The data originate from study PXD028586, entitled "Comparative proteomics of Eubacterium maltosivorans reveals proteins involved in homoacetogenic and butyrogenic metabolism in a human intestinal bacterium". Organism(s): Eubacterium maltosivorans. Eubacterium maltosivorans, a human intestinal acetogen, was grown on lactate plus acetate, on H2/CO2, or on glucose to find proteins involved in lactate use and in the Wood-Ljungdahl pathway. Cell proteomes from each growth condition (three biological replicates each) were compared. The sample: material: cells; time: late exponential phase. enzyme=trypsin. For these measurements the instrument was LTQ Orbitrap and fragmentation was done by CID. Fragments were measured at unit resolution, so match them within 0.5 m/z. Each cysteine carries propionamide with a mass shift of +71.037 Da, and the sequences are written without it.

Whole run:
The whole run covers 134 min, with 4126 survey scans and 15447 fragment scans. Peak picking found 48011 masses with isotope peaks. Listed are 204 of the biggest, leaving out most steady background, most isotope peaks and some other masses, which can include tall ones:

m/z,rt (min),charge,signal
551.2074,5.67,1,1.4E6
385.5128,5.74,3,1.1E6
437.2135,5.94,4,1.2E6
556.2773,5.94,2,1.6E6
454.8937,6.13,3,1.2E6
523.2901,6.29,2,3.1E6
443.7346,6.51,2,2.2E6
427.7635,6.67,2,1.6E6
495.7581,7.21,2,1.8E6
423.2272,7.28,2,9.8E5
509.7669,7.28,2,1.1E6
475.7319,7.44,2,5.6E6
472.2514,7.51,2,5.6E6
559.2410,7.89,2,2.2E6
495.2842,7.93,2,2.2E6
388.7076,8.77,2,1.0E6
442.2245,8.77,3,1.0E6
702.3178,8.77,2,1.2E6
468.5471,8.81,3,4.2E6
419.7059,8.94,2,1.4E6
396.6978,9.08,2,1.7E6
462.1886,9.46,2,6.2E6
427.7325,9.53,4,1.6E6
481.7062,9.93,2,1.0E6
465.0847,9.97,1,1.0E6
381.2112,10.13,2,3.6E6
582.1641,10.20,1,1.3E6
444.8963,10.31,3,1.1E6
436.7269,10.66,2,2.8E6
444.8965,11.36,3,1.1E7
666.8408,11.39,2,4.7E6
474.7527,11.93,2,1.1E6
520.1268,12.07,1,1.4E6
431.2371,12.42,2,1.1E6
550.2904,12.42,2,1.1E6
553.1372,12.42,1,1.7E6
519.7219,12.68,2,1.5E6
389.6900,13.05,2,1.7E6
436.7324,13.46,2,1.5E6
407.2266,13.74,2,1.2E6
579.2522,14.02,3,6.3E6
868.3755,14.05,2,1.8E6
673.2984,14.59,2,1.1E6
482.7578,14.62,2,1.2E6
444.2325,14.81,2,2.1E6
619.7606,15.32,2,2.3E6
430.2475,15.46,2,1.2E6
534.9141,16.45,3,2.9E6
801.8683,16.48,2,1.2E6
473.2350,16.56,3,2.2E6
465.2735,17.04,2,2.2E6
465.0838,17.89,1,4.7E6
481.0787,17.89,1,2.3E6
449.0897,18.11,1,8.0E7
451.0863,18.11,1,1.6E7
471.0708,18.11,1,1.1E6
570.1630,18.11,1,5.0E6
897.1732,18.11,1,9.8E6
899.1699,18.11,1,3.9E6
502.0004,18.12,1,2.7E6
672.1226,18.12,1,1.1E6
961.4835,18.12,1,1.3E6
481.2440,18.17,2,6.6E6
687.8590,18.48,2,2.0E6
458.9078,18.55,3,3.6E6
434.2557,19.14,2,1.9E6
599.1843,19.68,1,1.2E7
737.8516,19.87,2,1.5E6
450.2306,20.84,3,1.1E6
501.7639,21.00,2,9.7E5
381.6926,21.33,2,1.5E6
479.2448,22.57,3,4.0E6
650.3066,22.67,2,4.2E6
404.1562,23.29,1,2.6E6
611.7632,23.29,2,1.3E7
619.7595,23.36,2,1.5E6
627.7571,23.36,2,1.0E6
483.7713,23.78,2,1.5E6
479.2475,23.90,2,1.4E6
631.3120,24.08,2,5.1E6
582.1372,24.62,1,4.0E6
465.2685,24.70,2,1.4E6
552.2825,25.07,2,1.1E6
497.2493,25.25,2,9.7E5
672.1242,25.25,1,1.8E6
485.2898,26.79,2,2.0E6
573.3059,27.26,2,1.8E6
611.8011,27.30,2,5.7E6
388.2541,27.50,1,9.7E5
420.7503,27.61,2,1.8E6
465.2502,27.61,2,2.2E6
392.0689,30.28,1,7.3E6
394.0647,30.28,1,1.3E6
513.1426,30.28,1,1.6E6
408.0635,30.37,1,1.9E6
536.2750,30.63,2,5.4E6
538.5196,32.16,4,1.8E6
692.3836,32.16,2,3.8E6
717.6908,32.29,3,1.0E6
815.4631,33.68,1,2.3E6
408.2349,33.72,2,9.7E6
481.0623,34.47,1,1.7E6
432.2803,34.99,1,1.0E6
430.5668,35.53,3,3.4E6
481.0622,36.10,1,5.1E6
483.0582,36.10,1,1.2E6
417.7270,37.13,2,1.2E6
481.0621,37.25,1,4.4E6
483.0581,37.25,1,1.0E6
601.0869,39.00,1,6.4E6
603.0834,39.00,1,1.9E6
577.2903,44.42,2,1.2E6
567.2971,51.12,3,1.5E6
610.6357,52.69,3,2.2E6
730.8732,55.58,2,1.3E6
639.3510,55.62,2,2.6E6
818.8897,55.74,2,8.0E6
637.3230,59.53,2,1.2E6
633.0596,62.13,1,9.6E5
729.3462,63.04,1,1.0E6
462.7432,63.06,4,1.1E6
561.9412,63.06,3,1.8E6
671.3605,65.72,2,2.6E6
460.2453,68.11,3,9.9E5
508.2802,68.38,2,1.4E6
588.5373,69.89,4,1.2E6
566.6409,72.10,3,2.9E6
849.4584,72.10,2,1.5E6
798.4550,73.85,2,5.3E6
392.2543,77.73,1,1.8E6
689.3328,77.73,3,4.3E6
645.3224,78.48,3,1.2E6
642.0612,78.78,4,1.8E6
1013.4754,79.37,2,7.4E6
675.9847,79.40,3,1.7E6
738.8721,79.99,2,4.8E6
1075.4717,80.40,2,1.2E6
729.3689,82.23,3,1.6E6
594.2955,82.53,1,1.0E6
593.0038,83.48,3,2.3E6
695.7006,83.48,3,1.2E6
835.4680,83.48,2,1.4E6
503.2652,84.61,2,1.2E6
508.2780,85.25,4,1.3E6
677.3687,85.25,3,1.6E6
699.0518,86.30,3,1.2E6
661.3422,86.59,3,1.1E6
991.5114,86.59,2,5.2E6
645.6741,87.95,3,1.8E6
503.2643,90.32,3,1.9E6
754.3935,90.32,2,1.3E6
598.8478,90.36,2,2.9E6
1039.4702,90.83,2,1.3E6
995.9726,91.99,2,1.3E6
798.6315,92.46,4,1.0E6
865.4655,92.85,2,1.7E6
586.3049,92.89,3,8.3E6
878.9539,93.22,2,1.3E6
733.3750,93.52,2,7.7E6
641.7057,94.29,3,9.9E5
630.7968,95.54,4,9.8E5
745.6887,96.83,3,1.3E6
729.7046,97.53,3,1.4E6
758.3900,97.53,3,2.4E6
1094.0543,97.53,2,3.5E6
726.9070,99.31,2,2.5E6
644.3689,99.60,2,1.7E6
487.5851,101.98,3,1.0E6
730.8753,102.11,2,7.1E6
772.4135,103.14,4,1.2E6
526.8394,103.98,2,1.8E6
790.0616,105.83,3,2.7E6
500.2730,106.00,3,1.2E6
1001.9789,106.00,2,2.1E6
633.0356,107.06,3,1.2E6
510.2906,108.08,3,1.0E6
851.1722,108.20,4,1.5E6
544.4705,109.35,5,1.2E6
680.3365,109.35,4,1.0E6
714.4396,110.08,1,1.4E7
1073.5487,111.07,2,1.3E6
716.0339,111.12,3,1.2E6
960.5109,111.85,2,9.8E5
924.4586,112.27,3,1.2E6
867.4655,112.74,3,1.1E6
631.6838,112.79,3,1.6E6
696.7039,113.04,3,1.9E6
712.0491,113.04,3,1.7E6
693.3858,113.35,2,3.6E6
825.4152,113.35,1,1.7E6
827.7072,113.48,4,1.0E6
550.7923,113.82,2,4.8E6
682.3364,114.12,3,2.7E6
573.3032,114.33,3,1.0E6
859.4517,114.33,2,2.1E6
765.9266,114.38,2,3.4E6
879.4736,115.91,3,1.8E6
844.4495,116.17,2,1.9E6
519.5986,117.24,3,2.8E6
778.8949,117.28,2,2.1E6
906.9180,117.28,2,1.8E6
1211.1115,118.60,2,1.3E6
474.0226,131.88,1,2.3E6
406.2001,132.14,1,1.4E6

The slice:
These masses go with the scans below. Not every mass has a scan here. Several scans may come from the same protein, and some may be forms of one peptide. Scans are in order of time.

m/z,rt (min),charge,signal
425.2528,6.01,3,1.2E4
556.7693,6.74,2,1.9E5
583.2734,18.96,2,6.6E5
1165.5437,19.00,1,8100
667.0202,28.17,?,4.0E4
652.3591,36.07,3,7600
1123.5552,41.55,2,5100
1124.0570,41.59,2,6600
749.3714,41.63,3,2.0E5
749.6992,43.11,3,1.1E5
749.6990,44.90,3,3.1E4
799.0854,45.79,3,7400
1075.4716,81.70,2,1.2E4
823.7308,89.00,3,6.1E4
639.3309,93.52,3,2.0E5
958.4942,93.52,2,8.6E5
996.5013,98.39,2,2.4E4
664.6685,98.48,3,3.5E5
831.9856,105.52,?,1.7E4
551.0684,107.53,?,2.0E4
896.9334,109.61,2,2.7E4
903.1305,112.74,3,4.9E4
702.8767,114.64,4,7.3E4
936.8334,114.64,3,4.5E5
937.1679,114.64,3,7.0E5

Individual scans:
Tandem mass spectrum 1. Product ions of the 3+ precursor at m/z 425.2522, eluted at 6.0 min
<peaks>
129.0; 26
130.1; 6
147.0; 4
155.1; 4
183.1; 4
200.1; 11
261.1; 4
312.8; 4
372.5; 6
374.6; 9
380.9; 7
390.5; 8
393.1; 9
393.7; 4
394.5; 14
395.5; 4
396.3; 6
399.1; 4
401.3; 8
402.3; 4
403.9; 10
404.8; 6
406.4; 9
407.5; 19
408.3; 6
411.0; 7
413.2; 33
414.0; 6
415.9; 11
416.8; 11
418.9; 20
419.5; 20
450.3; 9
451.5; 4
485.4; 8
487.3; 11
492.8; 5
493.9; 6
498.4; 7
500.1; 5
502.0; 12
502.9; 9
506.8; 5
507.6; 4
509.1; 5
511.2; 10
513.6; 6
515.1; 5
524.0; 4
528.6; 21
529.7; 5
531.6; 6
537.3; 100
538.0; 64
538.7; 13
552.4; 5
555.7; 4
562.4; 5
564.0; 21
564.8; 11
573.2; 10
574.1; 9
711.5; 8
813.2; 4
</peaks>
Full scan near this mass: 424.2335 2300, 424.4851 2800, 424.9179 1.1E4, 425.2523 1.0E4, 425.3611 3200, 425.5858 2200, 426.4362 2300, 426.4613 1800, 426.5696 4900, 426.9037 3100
Plausible peptides:
1. AKAYKSHILNK selected as M+1	99%
Source protein: Large ribosomal subunit protein bL35 (rpmI, A0A4P9C564)
Peak labels:
183.1 → b2-NH3
200.1 → b2
261.1 → y2
312.8 → y5^2
393.7 → b7^2
418.9 → p-H2O^3
450.3 → b8^2
487.3 → y4
502.0 → y8^2
506.8 → b9^2
537.3 → y9^2
562.4 → b5
564.0 → b10^2
711.5 → y6

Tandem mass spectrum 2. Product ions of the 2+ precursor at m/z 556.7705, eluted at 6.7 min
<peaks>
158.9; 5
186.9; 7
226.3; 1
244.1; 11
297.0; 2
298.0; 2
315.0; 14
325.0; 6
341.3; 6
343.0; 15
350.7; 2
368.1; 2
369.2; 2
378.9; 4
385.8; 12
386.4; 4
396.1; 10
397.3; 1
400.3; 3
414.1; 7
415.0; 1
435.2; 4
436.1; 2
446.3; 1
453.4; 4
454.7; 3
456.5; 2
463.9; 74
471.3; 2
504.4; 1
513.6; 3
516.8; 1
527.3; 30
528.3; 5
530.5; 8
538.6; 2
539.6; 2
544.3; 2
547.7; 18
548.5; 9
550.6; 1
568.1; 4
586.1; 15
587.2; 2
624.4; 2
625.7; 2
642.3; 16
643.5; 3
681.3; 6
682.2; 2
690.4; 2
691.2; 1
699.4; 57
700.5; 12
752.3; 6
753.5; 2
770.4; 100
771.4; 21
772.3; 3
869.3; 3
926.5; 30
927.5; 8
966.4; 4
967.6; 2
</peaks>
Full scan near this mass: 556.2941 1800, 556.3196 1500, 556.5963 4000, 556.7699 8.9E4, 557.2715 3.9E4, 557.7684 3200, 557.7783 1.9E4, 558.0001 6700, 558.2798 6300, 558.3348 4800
Plausible peptides:
1. SVGVAGN(+0.98)ADGHK	99%
Source protein: Acetyl-CoA synthase subunit delta (CPZ25_018690, A0A4P9CEB2)
Peak labels:
244.1 → b3
385.8 → y8^2
414.1 → b5
415.0 → b5+i
435.2 → y9^2
463.9 → y10^2
471.3 → b6
527.3 → y5
528.3 → y5+i
547.7 → p-H2O^2
642.3 → y6
643.5 → y6+i
681.3 → y7-H2O
699.4 → y7
700.5 → y7+i
752.3 → y8-H2O
770.4 → y8
771.4 → y8+i
869.3 → y9
926.5 → y10
927.5 → y10+i
966.4 → b11
967.6 → b11+i

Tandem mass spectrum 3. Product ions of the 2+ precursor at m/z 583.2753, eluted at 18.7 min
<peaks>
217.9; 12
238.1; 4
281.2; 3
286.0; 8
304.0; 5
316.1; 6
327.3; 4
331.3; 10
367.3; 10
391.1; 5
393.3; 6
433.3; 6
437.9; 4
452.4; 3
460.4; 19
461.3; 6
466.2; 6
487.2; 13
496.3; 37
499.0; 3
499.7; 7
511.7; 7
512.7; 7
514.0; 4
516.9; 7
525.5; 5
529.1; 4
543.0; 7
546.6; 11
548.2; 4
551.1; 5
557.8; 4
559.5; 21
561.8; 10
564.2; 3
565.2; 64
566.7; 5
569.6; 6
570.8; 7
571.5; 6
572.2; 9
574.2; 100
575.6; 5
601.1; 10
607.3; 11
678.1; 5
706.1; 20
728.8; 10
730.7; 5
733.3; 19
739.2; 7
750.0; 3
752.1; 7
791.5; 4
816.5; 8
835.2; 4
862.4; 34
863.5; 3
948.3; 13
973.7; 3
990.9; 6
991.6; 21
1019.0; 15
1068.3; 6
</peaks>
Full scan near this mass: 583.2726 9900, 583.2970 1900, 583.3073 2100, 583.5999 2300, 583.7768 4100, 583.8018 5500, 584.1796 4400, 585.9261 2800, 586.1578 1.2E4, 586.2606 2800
Plausible peptides:
1. SSEECVEIAK	99%
Source protein: Acetyl-CoA synthase subunit delta (CPZ25_018690, A0A4P9CEB2)
Peak labels:
217.9 → y2
286.0 → b3-H2O
304.0 → b3
331.3 → y3
367.3 → y6^2
433.3 → b4
460.4 → y4
461.3 → y4+i
487.2 → y8-H2O^2
496.3 → y8^2
559.5 → y5
574.2 → p-H2O^2
607.3 → b5
706.1 → b6
733.3 → y6
835.2 → b7
862.4 → y7
863.5 → y7+i
948.3 → b8
991.6 → y8

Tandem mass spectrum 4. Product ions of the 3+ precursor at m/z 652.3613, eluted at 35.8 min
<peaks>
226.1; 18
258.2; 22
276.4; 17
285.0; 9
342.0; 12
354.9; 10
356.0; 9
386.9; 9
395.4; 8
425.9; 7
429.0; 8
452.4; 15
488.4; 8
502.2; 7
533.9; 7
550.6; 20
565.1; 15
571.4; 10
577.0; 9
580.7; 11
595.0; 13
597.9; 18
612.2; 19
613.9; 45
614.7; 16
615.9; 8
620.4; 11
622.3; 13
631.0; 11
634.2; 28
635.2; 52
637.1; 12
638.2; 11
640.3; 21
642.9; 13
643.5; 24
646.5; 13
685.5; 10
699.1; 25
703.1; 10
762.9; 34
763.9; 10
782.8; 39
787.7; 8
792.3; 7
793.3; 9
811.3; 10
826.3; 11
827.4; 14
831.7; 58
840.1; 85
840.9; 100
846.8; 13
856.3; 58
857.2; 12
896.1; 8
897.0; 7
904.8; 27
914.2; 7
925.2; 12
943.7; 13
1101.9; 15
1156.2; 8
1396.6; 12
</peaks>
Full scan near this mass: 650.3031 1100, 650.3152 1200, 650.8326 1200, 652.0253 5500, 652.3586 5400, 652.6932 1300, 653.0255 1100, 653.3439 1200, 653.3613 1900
Plausible peptides:
1. DKGEKPVVLGEVVRGDEK selected as M+1	99%
Source protein: Phosphoribosylformylglycinamidine cyclo-ligase (purM, A0A4P9C738)
Peak labels:
226.1 → b2-H2O
258.2 → y2-H2O
276.4 → y2
342.0 → b10^3
577.0 → b11^2
613.9 → y17^3
699.1 → y13^2
762.9 → y14^2
782.8 → b15^2
827.4 → y15^2
840.1 → b16^2
856.3 → y16^2
904.8 → b17^2
1396.6 → y13

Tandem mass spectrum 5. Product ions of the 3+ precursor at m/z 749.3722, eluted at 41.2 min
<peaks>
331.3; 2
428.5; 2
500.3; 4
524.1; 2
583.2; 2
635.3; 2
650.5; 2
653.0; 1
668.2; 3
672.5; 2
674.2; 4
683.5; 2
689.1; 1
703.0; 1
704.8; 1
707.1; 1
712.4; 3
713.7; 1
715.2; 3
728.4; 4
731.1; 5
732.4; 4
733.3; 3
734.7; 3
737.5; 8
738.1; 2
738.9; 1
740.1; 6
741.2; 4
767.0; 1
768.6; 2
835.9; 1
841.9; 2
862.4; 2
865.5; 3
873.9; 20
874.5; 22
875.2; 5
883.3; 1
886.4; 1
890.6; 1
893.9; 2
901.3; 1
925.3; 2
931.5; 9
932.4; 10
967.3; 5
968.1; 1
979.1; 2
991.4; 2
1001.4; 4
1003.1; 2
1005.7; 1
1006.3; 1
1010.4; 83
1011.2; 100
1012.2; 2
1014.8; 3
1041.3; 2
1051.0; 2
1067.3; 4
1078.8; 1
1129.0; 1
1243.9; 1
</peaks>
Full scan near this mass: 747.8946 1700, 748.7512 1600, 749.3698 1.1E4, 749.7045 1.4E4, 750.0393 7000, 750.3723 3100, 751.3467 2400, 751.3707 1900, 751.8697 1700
Plausible peptides:
1. LISADPNGANKSSEECVEIAK	99%
Source protein: Acetyl-CoA synthase subunit delta (CPZ25_018690, A0A4P9CEB2)
Peak labels:
500.3 → b5
674.2 → y19^3
715.2 → y6-H2O
740.1 → y13^2
873.9 → y16^2
931.5 → y17^2
967.3 → y18^2
1010.4 → y19^2
1067.3 → y20^2

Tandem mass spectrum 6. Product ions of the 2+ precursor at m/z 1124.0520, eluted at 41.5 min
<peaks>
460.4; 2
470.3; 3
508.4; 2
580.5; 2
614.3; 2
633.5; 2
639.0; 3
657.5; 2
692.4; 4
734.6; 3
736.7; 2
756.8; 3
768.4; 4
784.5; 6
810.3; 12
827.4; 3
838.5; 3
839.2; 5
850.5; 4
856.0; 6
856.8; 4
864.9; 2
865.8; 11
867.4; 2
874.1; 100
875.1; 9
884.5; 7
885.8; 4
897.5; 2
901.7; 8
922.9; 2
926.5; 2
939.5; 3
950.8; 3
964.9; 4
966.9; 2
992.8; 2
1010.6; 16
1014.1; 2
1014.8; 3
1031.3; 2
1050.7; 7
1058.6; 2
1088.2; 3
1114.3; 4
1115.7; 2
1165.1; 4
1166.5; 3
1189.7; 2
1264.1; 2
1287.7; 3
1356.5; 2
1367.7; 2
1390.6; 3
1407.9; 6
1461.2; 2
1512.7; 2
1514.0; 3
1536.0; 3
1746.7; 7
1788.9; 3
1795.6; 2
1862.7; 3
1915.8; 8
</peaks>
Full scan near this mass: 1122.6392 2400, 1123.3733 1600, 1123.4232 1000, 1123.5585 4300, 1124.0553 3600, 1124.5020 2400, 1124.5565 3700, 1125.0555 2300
Plausible peptides:
1. LISADPNGANKSSEECVEIAK selected as M+1	99%
Source protein: Acetyl-CoA synthase subunit delta (CPZ25_018690, A0A4P9CEB2)
Peak labels:
460.4 → y4
839.2 → b9
874.1 → y16^2
966.9 → y18^2
1010.6 → y19^2
1367.7 → b14-NH3
1390.6 → y12-NH3
1746.7 → y16
1915.8 → b18

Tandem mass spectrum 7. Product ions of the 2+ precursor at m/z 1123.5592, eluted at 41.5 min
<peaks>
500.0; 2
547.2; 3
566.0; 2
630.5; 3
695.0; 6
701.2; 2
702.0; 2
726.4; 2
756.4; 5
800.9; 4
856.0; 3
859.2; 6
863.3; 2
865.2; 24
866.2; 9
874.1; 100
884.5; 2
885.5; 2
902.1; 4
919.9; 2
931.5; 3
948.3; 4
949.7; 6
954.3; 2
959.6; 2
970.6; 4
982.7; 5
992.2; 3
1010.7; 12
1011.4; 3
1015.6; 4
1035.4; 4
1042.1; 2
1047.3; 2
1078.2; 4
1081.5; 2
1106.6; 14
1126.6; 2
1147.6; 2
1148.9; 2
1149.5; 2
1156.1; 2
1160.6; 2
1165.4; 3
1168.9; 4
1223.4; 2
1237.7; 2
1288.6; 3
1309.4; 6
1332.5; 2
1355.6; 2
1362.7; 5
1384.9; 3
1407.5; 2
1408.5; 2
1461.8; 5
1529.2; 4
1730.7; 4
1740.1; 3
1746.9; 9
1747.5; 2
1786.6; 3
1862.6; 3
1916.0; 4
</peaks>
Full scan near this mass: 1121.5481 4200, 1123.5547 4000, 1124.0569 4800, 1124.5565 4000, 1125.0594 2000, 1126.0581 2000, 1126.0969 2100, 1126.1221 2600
Same neutral mass as scan 5, in a different charge state and at about the same time. Recurring here: that scan's y16^2, y17^2 and y19^2.
Plausible peptides:
1. LISADPNGANKSSEECVEIAK	90%
Source protein: Acetyl-CoA synthase subunit delta (CPZ25_018690, A0A4P9CEB2)
Peak labels:
865.2 → y16-H2O^2
874.1 → y16^2
931.5 → y17^2
1010.7 → y19^2
1081.5 → b11
1147.6 → y10-H2O
1237.7 → b13-H2O
1384.9 → b14
1461.8 → y13-NH3
1746.9 → y16

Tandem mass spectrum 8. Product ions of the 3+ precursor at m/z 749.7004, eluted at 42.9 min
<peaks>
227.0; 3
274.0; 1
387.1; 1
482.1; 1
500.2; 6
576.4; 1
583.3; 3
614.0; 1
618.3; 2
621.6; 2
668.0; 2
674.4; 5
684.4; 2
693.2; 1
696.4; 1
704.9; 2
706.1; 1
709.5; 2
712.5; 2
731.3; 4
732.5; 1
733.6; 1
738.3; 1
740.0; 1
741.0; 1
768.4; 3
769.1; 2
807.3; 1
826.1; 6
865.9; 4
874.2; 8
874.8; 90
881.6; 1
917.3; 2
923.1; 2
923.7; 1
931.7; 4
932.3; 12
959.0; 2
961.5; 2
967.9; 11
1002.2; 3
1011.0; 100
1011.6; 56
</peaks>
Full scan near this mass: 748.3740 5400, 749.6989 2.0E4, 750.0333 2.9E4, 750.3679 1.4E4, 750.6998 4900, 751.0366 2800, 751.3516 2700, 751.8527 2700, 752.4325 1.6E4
Plausible peptides:
1. LISADPN(+0.98)GANKSSEECVEIAK	85%
2. LISADPNGAN(+0.98)KSSEECVEIAK	10%
Positional isomers that this scan does not fully resolve.
Source protein: Acetyl-CoA synthase subunit delta (CPZ25_018690, A0A4P9CEB2)
Peak labels under the best match:
227.0 → b2
500.2 → b5
674.4 → y19^3
768.4 → y14^2
826.1 → y15^2
874.8 → y16^2
923.1 → y17-H2O^2
932.3 → y17^2
967.9 → y18^2
1011.0 → y19^2

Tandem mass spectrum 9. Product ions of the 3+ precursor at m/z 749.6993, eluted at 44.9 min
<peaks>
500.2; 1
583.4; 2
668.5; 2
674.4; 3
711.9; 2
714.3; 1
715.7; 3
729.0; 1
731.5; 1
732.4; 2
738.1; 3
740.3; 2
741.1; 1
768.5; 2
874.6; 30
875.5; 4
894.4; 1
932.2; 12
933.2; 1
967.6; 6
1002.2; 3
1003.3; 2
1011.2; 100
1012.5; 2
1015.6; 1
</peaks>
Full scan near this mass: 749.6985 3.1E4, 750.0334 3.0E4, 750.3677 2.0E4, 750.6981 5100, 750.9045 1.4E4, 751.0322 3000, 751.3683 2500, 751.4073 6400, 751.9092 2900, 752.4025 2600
The same precursor as scan 8, but 2 min later. Shared peaks include scan 8's y16^2, y17^2, y18^2, y19^2 and y19^3.
Plausible peptides:
1. LISADPN(+0.98)GANKSSEECVEIAK	70%
2. LISADPNGAN(+0.98)KSSEECVEIAK	15%
Positional isomers that this scan does not fully resolve.
Source protein: Acetyl-CoA synthase subunit delta (CPZ25_018690, A0A4P9CEB2)
Peak labels under the best match:
674.4 → y19^3
874.6 → y16^2
932.2 → y17^2
967.6 → y18^2
1002.2 → y19-H2O^2
1011.2 → y19^2

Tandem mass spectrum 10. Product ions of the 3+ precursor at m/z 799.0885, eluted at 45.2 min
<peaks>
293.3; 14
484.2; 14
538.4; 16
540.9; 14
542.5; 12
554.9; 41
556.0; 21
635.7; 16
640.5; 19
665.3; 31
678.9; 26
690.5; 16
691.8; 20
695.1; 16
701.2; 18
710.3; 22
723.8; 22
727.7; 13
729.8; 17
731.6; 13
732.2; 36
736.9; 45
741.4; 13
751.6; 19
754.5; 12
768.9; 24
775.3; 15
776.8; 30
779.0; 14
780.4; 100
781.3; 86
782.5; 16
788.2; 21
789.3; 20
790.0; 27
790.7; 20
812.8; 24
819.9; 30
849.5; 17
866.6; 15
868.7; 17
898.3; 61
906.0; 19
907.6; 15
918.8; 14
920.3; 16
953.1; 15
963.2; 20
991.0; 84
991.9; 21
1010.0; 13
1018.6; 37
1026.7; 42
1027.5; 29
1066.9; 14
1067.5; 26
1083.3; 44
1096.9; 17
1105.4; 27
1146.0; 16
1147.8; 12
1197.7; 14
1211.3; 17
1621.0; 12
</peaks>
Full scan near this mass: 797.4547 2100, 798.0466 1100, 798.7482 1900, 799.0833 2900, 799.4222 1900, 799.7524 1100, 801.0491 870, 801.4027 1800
Plausible peptides:
1. SVGVAGNADGHKVSGQSAVDINLAK selected as M+1	40%
2. SVGVAGNADGHKVSGQSAVDIN(+0.98)LAK	5%
Deamidation and a 13C precursor both add about 1 Da.
Source protein: Acetyl-CoA synthase subunit delta (CPZ25_018690, A0A4P9CEB2), if the peptide is right
Peak labels under the best match:
293.3 → b7^2
538.4 → b12-H2O^2
640.5 → b14^2
723.8 → b16-H2O^2
736.9 → y23^3
776.8 → b17^2
812.8 → y16^2
918.8 → b20^2
991.0 → y20^2
1026.7 → y21^2

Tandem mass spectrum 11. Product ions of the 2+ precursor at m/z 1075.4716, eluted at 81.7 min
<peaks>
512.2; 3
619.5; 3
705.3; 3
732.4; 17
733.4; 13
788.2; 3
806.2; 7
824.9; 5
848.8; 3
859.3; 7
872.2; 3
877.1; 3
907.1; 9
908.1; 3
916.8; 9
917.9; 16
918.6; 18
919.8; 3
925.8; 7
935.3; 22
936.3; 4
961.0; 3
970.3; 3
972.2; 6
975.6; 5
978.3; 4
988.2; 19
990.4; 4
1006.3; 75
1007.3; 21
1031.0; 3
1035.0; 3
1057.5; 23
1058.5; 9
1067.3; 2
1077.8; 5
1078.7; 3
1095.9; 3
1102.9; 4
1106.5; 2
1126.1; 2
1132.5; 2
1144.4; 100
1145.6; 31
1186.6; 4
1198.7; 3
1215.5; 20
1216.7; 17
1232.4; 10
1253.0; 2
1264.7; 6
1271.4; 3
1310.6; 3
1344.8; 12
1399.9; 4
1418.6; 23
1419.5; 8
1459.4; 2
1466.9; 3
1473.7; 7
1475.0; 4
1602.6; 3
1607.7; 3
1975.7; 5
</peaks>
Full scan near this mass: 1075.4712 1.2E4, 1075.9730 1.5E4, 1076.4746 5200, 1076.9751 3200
Plausible peptides:
1. EAVFTEEEAPEWGNQEER	99%
Source protein: Acetyl-CoA synthase subunit delta (CPZ25_018690, A0A4P9CEB2)
Peak labels:
732.4 → y6
788.2 → b7-H2O
806.2 → b7
916.8 → y15-H2O^2
918.6 → y7
919.8 → y7+i
925.8 → y15^2
935.3 → b8
936.3 → b8+i
975.6 → y16^2
978.3 → a9
988.2 → b9-H2O
1006.3 → b9
1007.3 → b9+i
1144.4 → y9
1215.5 → y10
1232.4 → b11
1344.8 → y11
1418.6 → b12
1419.5 → b12+i
1473.7 → y12
1602.6 → y13
1975.7 → b17

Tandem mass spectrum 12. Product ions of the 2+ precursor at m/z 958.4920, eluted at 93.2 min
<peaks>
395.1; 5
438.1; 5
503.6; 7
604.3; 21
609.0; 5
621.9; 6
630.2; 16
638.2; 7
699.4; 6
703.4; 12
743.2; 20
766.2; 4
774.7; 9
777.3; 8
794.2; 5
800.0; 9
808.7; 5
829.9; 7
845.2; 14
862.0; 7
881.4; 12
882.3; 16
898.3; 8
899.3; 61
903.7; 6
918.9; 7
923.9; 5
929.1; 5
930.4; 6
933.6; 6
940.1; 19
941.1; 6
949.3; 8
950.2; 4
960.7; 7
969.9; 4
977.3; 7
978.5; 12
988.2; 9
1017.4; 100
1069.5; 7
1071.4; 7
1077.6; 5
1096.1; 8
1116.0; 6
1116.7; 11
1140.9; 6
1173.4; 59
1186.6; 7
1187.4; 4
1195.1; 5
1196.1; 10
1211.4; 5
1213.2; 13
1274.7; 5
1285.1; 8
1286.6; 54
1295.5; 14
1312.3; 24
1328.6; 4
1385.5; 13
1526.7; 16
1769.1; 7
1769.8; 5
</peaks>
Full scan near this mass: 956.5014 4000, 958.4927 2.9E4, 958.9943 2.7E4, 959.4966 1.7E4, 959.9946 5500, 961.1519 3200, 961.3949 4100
Plausible peptides:
1. INECVIGVGDAAVTLGGEK	99%
Source protein: Acetyl-CoA synthase subunit delta (CPZ25_018690, A0A4P9CEB2)
Peak labels:
604.3 → y6
630.2 → b5
703.4 → y7
743.2 → b6
800.0 → b7
845.2 → y9
881.4 → b8-H2O
882.3 → b8-NH3
899.3 → b8
949.3 → p-H2O^2
1017.4 → y11
1071.4 → b10
1116.7 → y12
1173.4 → y13
1286.6 → y14
1295.5 → b13-NH3
1312.3 → b13
1385.5 → y15
1526.7 → b15
1769.8 → b18

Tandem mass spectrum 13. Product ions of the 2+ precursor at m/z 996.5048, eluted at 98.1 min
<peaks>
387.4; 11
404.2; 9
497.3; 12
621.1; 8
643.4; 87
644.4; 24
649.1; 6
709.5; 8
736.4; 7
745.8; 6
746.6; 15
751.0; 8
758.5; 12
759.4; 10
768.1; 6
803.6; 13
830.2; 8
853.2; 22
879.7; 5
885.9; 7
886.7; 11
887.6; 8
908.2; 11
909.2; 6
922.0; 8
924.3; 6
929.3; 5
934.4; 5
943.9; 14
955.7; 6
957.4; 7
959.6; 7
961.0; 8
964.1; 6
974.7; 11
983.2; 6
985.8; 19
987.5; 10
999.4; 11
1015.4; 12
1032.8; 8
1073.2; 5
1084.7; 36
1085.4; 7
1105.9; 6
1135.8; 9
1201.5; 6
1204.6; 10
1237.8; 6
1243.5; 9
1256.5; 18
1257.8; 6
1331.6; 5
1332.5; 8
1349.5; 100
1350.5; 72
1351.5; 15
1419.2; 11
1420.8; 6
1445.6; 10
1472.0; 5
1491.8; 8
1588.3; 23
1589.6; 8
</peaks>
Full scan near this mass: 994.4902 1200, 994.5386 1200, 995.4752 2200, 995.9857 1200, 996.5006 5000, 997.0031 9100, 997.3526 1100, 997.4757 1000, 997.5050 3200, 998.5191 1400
Plausible peptides:
1. CLVDAYGDVVKDPAAWAK	99%
Source protein: Acetyl-CoA synthase subunit delta (CPZ25_018690, A0A4P9CEB2)
Peak labels:
387.4 → b3
404.2 → y3
643.4 → y6
644.4 → y6+i
736.4 → b6
758.5 → y7
803.6 → y15^2
853.2 → y16^2
886.7 → y8
908.2 → b8
909.2 → b8+i
985.8 → y9
987.5 → p-H2O^2
1084.7 → y10
1256.5 → y12
1331.6 → b12-H2O
1332.5 → b12-NH3
1349.5 → b12
1350.5 → b12+i

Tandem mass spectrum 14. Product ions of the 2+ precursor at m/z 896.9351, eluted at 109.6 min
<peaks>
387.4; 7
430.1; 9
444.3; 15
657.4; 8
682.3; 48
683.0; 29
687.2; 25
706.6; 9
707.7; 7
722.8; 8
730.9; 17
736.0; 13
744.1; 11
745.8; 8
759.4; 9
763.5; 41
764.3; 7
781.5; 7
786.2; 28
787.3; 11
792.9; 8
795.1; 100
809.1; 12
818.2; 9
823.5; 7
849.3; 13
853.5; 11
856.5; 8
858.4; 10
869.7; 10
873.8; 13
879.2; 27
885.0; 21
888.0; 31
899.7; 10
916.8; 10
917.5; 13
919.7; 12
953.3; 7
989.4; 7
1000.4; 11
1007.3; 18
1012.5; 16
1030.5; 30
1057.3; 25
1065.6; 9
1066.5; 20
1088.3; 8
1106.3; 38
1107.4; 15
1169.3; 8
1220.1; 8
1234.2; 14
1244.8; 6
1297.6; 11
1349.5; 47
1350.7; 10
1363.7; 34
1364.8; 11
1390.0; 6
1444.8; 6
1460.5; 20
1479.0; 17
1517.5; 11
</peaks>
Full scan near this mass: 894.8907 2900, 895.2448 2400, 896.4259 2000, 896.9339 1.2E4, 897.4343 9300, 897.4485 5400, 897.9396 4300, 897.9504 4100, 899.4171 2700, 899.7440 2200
Relative to scan 13, the neutral mass is about 199.14 Da lighter. Recurring here: scan 13's b6 and b12. Moved by the same mass: that scan's y6 to 444.3 (y4 here), y8 to 687.2 (y6 here), y9 to 786.2 (y7 here), y12 to 1057.3 (y10 here).
Plausible peptides:
1. CLVDAYGDVVKDPAAW	99%
Source protein: Acetyl-CoA synthase subunit delta (CPZ25_018690, A0A4P9CEB2)
Peak labels:
444.3 → y4
687.2 → y6
736.0 → b6
759.4 → b14^2
786.2 → y7
787.3 → y7+i
795.1 → b15^2
888.0 → p-H2O^2
989.4 → b9-H2O
1000.4 → y9
1007.3 → b9
1057.3 → y10
1088.3 → b10-H2O
1106.3 → b10
1107.4 → b10+i
1234.2 → b11
1349.5 → b12
1350.7 → b12+i
1517.5 → b14

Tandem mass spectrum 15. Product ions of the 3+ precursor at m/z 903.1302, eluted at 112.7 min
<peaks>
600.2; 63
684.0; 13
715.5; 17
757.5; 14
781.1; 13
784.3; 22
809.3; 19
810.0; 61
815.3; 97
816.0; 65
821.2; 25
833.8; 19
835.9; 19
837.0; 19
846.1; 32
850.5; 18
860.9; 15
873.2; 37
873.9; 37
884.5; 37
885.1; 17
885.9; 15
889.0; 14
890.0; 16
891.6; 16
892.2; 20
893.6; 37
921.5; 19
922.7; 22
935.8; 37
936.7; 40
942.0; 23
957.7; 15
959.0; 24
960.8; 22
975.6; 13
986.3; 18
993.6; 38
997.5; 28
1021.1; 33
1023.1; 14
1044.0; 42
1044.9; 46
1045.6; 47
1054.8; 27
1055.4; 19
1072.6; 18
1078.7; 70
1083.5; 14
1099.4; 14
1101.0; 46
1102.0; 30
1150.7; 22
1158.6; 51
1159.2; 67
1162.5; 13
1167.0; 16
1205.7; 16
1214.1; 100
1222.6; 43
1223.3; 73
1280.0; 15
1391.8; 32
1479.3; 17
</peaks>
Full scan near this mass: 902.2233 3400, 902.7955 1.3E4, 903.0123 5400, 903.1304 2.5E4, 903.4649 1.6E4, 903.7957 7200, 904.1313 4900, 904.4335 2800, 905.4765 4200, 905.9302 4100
Plausible peptides:
1. YVQDNTDAQFIALKLISADPNGANK selected as M+1	98%
Source protein: Acetyl-CoA synthase subunit delta (CPZ25_018690, A0A4P9CEB2)
Peak labels:
600.2 → y6
684.0 → b12^2
715.5 → y7
860.9 → b15^2
873.2 → y9
891.6 → y17-H2O^2
935.8 → y18^2
960.8 → b17^2
986.3 → y10
993.6 → y19^2
1044.0 → y20^2
1099.4 → y11
1101.0 → y21^2
1150.7 → b21-H2O^2
1158.6 → y22^2
1222.6 → y23^2

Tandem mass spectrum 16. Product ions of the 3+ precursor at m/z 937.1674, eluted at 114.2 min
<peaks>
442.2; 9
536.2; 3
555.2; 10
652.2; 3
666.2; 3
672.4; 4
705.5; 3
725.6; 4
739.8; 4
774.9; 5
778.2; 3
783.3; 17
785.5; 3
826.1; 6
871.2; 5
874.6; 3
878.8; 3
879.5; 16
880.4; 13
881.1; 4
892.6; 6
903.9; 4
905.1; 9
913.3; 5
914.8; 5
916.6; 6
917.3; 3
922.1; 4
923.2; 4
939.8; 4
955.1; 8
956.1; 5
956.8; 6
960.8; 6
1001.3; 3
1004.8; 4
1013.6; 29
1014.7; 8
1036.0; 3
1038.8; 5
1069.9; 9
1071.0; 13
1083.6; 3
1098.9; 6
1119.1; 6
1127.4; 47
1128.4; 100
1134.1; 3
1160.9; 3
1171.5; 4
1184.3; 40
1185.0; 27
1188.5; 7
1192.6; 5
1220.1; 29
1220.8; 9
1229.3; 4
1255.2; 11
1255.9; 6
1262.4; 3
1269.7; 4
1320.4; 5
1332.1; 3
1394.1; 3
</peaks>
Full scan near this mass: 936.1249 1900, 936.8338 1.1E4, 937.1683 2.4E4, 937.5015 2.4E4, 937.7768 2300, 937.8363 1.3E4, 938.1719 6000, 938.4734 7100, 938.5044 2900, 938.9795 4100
Plausible peptides:
1. AVEAAIDLPLVVAGCNNAEKDGDLLVK selected as M+1	60%
2. AVEAAIDLPLVVAGCNN(+0.98)AEKDGDLLVK	15%
3. AVEAAIDLPLVVAGCN(+0.98)NAEKDGDLLVK	10%
Source protein: Acetyl-CoA synthase subunit delta (CPZ25_018690, A0A4P9CEB2)
Peak labels under the best match:
442.2 → b5
555.2 → b6
783.3 → b8
1013.6 → y19^2
1069.9 → y20^2
1127.4 → y21^2
1184.3 → y22^2
1220.1 → y23^2
1255.2 → y24^2

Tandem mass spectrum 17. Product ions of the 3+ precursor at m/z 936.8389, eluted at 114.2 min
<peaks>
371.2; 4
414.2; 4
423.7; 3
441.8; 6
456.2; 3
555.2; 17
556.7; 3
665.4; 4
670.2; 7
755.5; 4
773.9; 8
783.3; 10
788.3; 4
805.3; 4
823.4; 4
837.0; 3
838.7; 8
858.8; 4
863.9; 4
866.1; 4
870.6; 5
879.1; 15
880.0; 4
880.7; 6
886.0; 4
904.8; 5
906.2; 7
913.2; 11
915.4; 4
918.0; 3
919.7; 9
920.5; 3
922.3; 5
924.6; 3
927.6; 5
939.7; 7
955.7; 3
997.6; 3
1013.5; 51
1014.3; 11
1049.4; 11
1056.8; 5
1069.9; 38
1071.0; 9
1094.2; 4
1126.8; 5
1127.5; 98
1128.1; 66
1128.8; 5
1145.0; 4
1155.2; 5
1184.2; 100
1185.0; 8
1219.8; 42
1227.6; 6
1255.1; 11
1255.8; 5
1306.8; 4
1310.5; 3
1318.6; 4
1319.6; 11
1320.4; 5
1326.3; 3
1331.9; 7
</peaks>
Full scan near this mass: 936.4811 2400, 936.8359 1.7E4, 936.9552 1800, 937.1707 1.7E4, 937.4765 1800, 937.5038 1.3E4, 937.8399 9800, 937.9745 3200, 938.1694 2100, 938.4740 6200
Plausible peptides:
1. AVEAAIDLPLVVAGCNNAEKDGDLLVK	90%
Source protein: Acetyl-CoA synthase subunit delta (CPZ25_018690, A0A4P9CEB2)
Peak labels:
371.2 → b4
555.2 → b6
670.2 → b7
773.9 → y14^2
783.3 → b8
858.8 → y16^2
913.2 → y26^3
1013.5 → y19^2
1069.9 → y20^2
1127.5 → y21^2
1184.2 → y22^2
1219.8 → y23^2
1255.1 → y24^2
1319.6 → b14 or y25^2

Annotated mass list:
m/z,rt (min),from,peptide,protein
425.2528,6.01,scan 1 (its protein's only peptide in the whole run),AKAYKSHILNK selected as M+1,rpmI (rests on one peptide)
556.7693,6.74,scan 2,SVGVAGN(+0.98)ADGHK,Acetyl-CoA synthase subunit delta (A0A4P9CEB2)
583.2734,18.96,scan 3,SSEECVEIAK,Acetyl-CoA synthase subunit delta (A0A4P9CEB2)
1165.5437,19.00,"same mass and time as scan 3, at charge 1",SSEECVEIAK,Acetyl-CoA synthase subunit delta (A0A4P9CEB2)
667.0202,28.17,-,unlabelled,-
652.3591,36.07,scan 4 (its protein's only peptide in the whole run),DKGEKPVVLGEVVRGDEK selected as M+1,purM (rests on one peptide)
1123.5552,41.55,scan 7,LISADPNGANKSSEECVEIAK,Acetyl-CoA synthase subunit delta (A0A4P9CEB2)
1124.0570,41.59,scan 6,LISADPNGANKSSEECVEIAK selected as M+1,Acetyl-CoA synthase subunit delta (A0A4P9CEB2)
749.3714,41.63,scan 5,LISADPNGANKSSEECVEIAK,Acetyl-CoA synthase subunit delta (A0A4P9CEB2)
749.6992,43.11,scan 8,LISADPN(+0.98)GANKSSEECVEIAK (site uncertain),Acetyl-CoA synthase subunit delta (A0A4P9CEB2)
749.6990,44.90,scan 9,LISADPN(+0.98)GANKSSEECVEIAK (site uncertain),Acetyl-CoA synthase subunit delta (A0A4P9CEB2)
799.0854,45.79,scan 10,SVGVAGNADGHKVSGQSAVDINLAK selected as M+1 (only a guess),"Acetyl-CoA synthase subunit delta (A0A4P9CEB2), if the peptide is right"
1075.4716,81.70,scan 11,EAVFTEEEAPEWGNQEER,Acetyl-CoA synthase subunit delta (A0A4P9CEB2)
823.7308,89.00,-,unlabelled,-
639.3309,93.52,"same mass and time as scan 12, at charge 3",INECVIGVGDAAVTLGGEK,Acetyl-CoA synthase subunit delta (A0A4P9CEB2)
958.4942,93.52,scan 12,INECVIGVGDAAVTLGGEK,Acetyl-CoA synthase subunit delta (A0A4P9CEB2)
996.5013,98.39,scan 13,CLVDAYGDVVKDPAAWAK,Acetyl-CoA synthase subunit delta (A0A4P9CEB2)
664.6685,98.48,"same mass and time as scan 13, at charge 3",CLVDAYGDVVKDPAAWAK,Acetyl-CoA synthase subunit delta (A0A4P9CEB2)
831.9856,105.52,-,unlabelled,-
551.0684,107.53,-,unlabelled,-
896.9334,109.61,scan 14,CLVDAYGDVVKDPAAW,Acetyl-CoA synthase subunit delta (A0A4P9CEB2)
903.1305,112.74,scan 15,YVQDNTDAQFIALKLISADPNGANK selected as M+1,Acetyl-CoA synthase subunit delta (A0A4P9CEB2)
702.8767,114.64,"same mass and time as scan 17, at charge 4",AVEAAIDLPLVVAGCNNAEKDGDLLVK,Acetyl-CoA synthase subunit delta (A0A4P9CEB2)
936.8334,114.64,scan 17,AVEAAIDLPLVVAGCNNAEKDGDLLVK,Acetyl-CoA synthase subunit delta (A0A4P9CEB2)
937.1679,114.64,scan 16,AVEAAIDLPLVVAGCNNAEKDGDLLVK selected as M+1 (modification uncertain),Acetyl-CoA synthase subunit delta (A0A4P9CEB2)

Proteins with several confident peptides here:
- Scans 2, 3, 5, 6, 7, 8, 9, 11, 12, 13, 14, 15, 16 and 17: 9 peptides of Acetyl-CoA synthase subunit delta (CPZ25_018690, A0A4P9CEB2). These scans cover residues 14-32, 61-140, 162-173 and 254-271 of its 311 residues. Scan 10 may belong here too.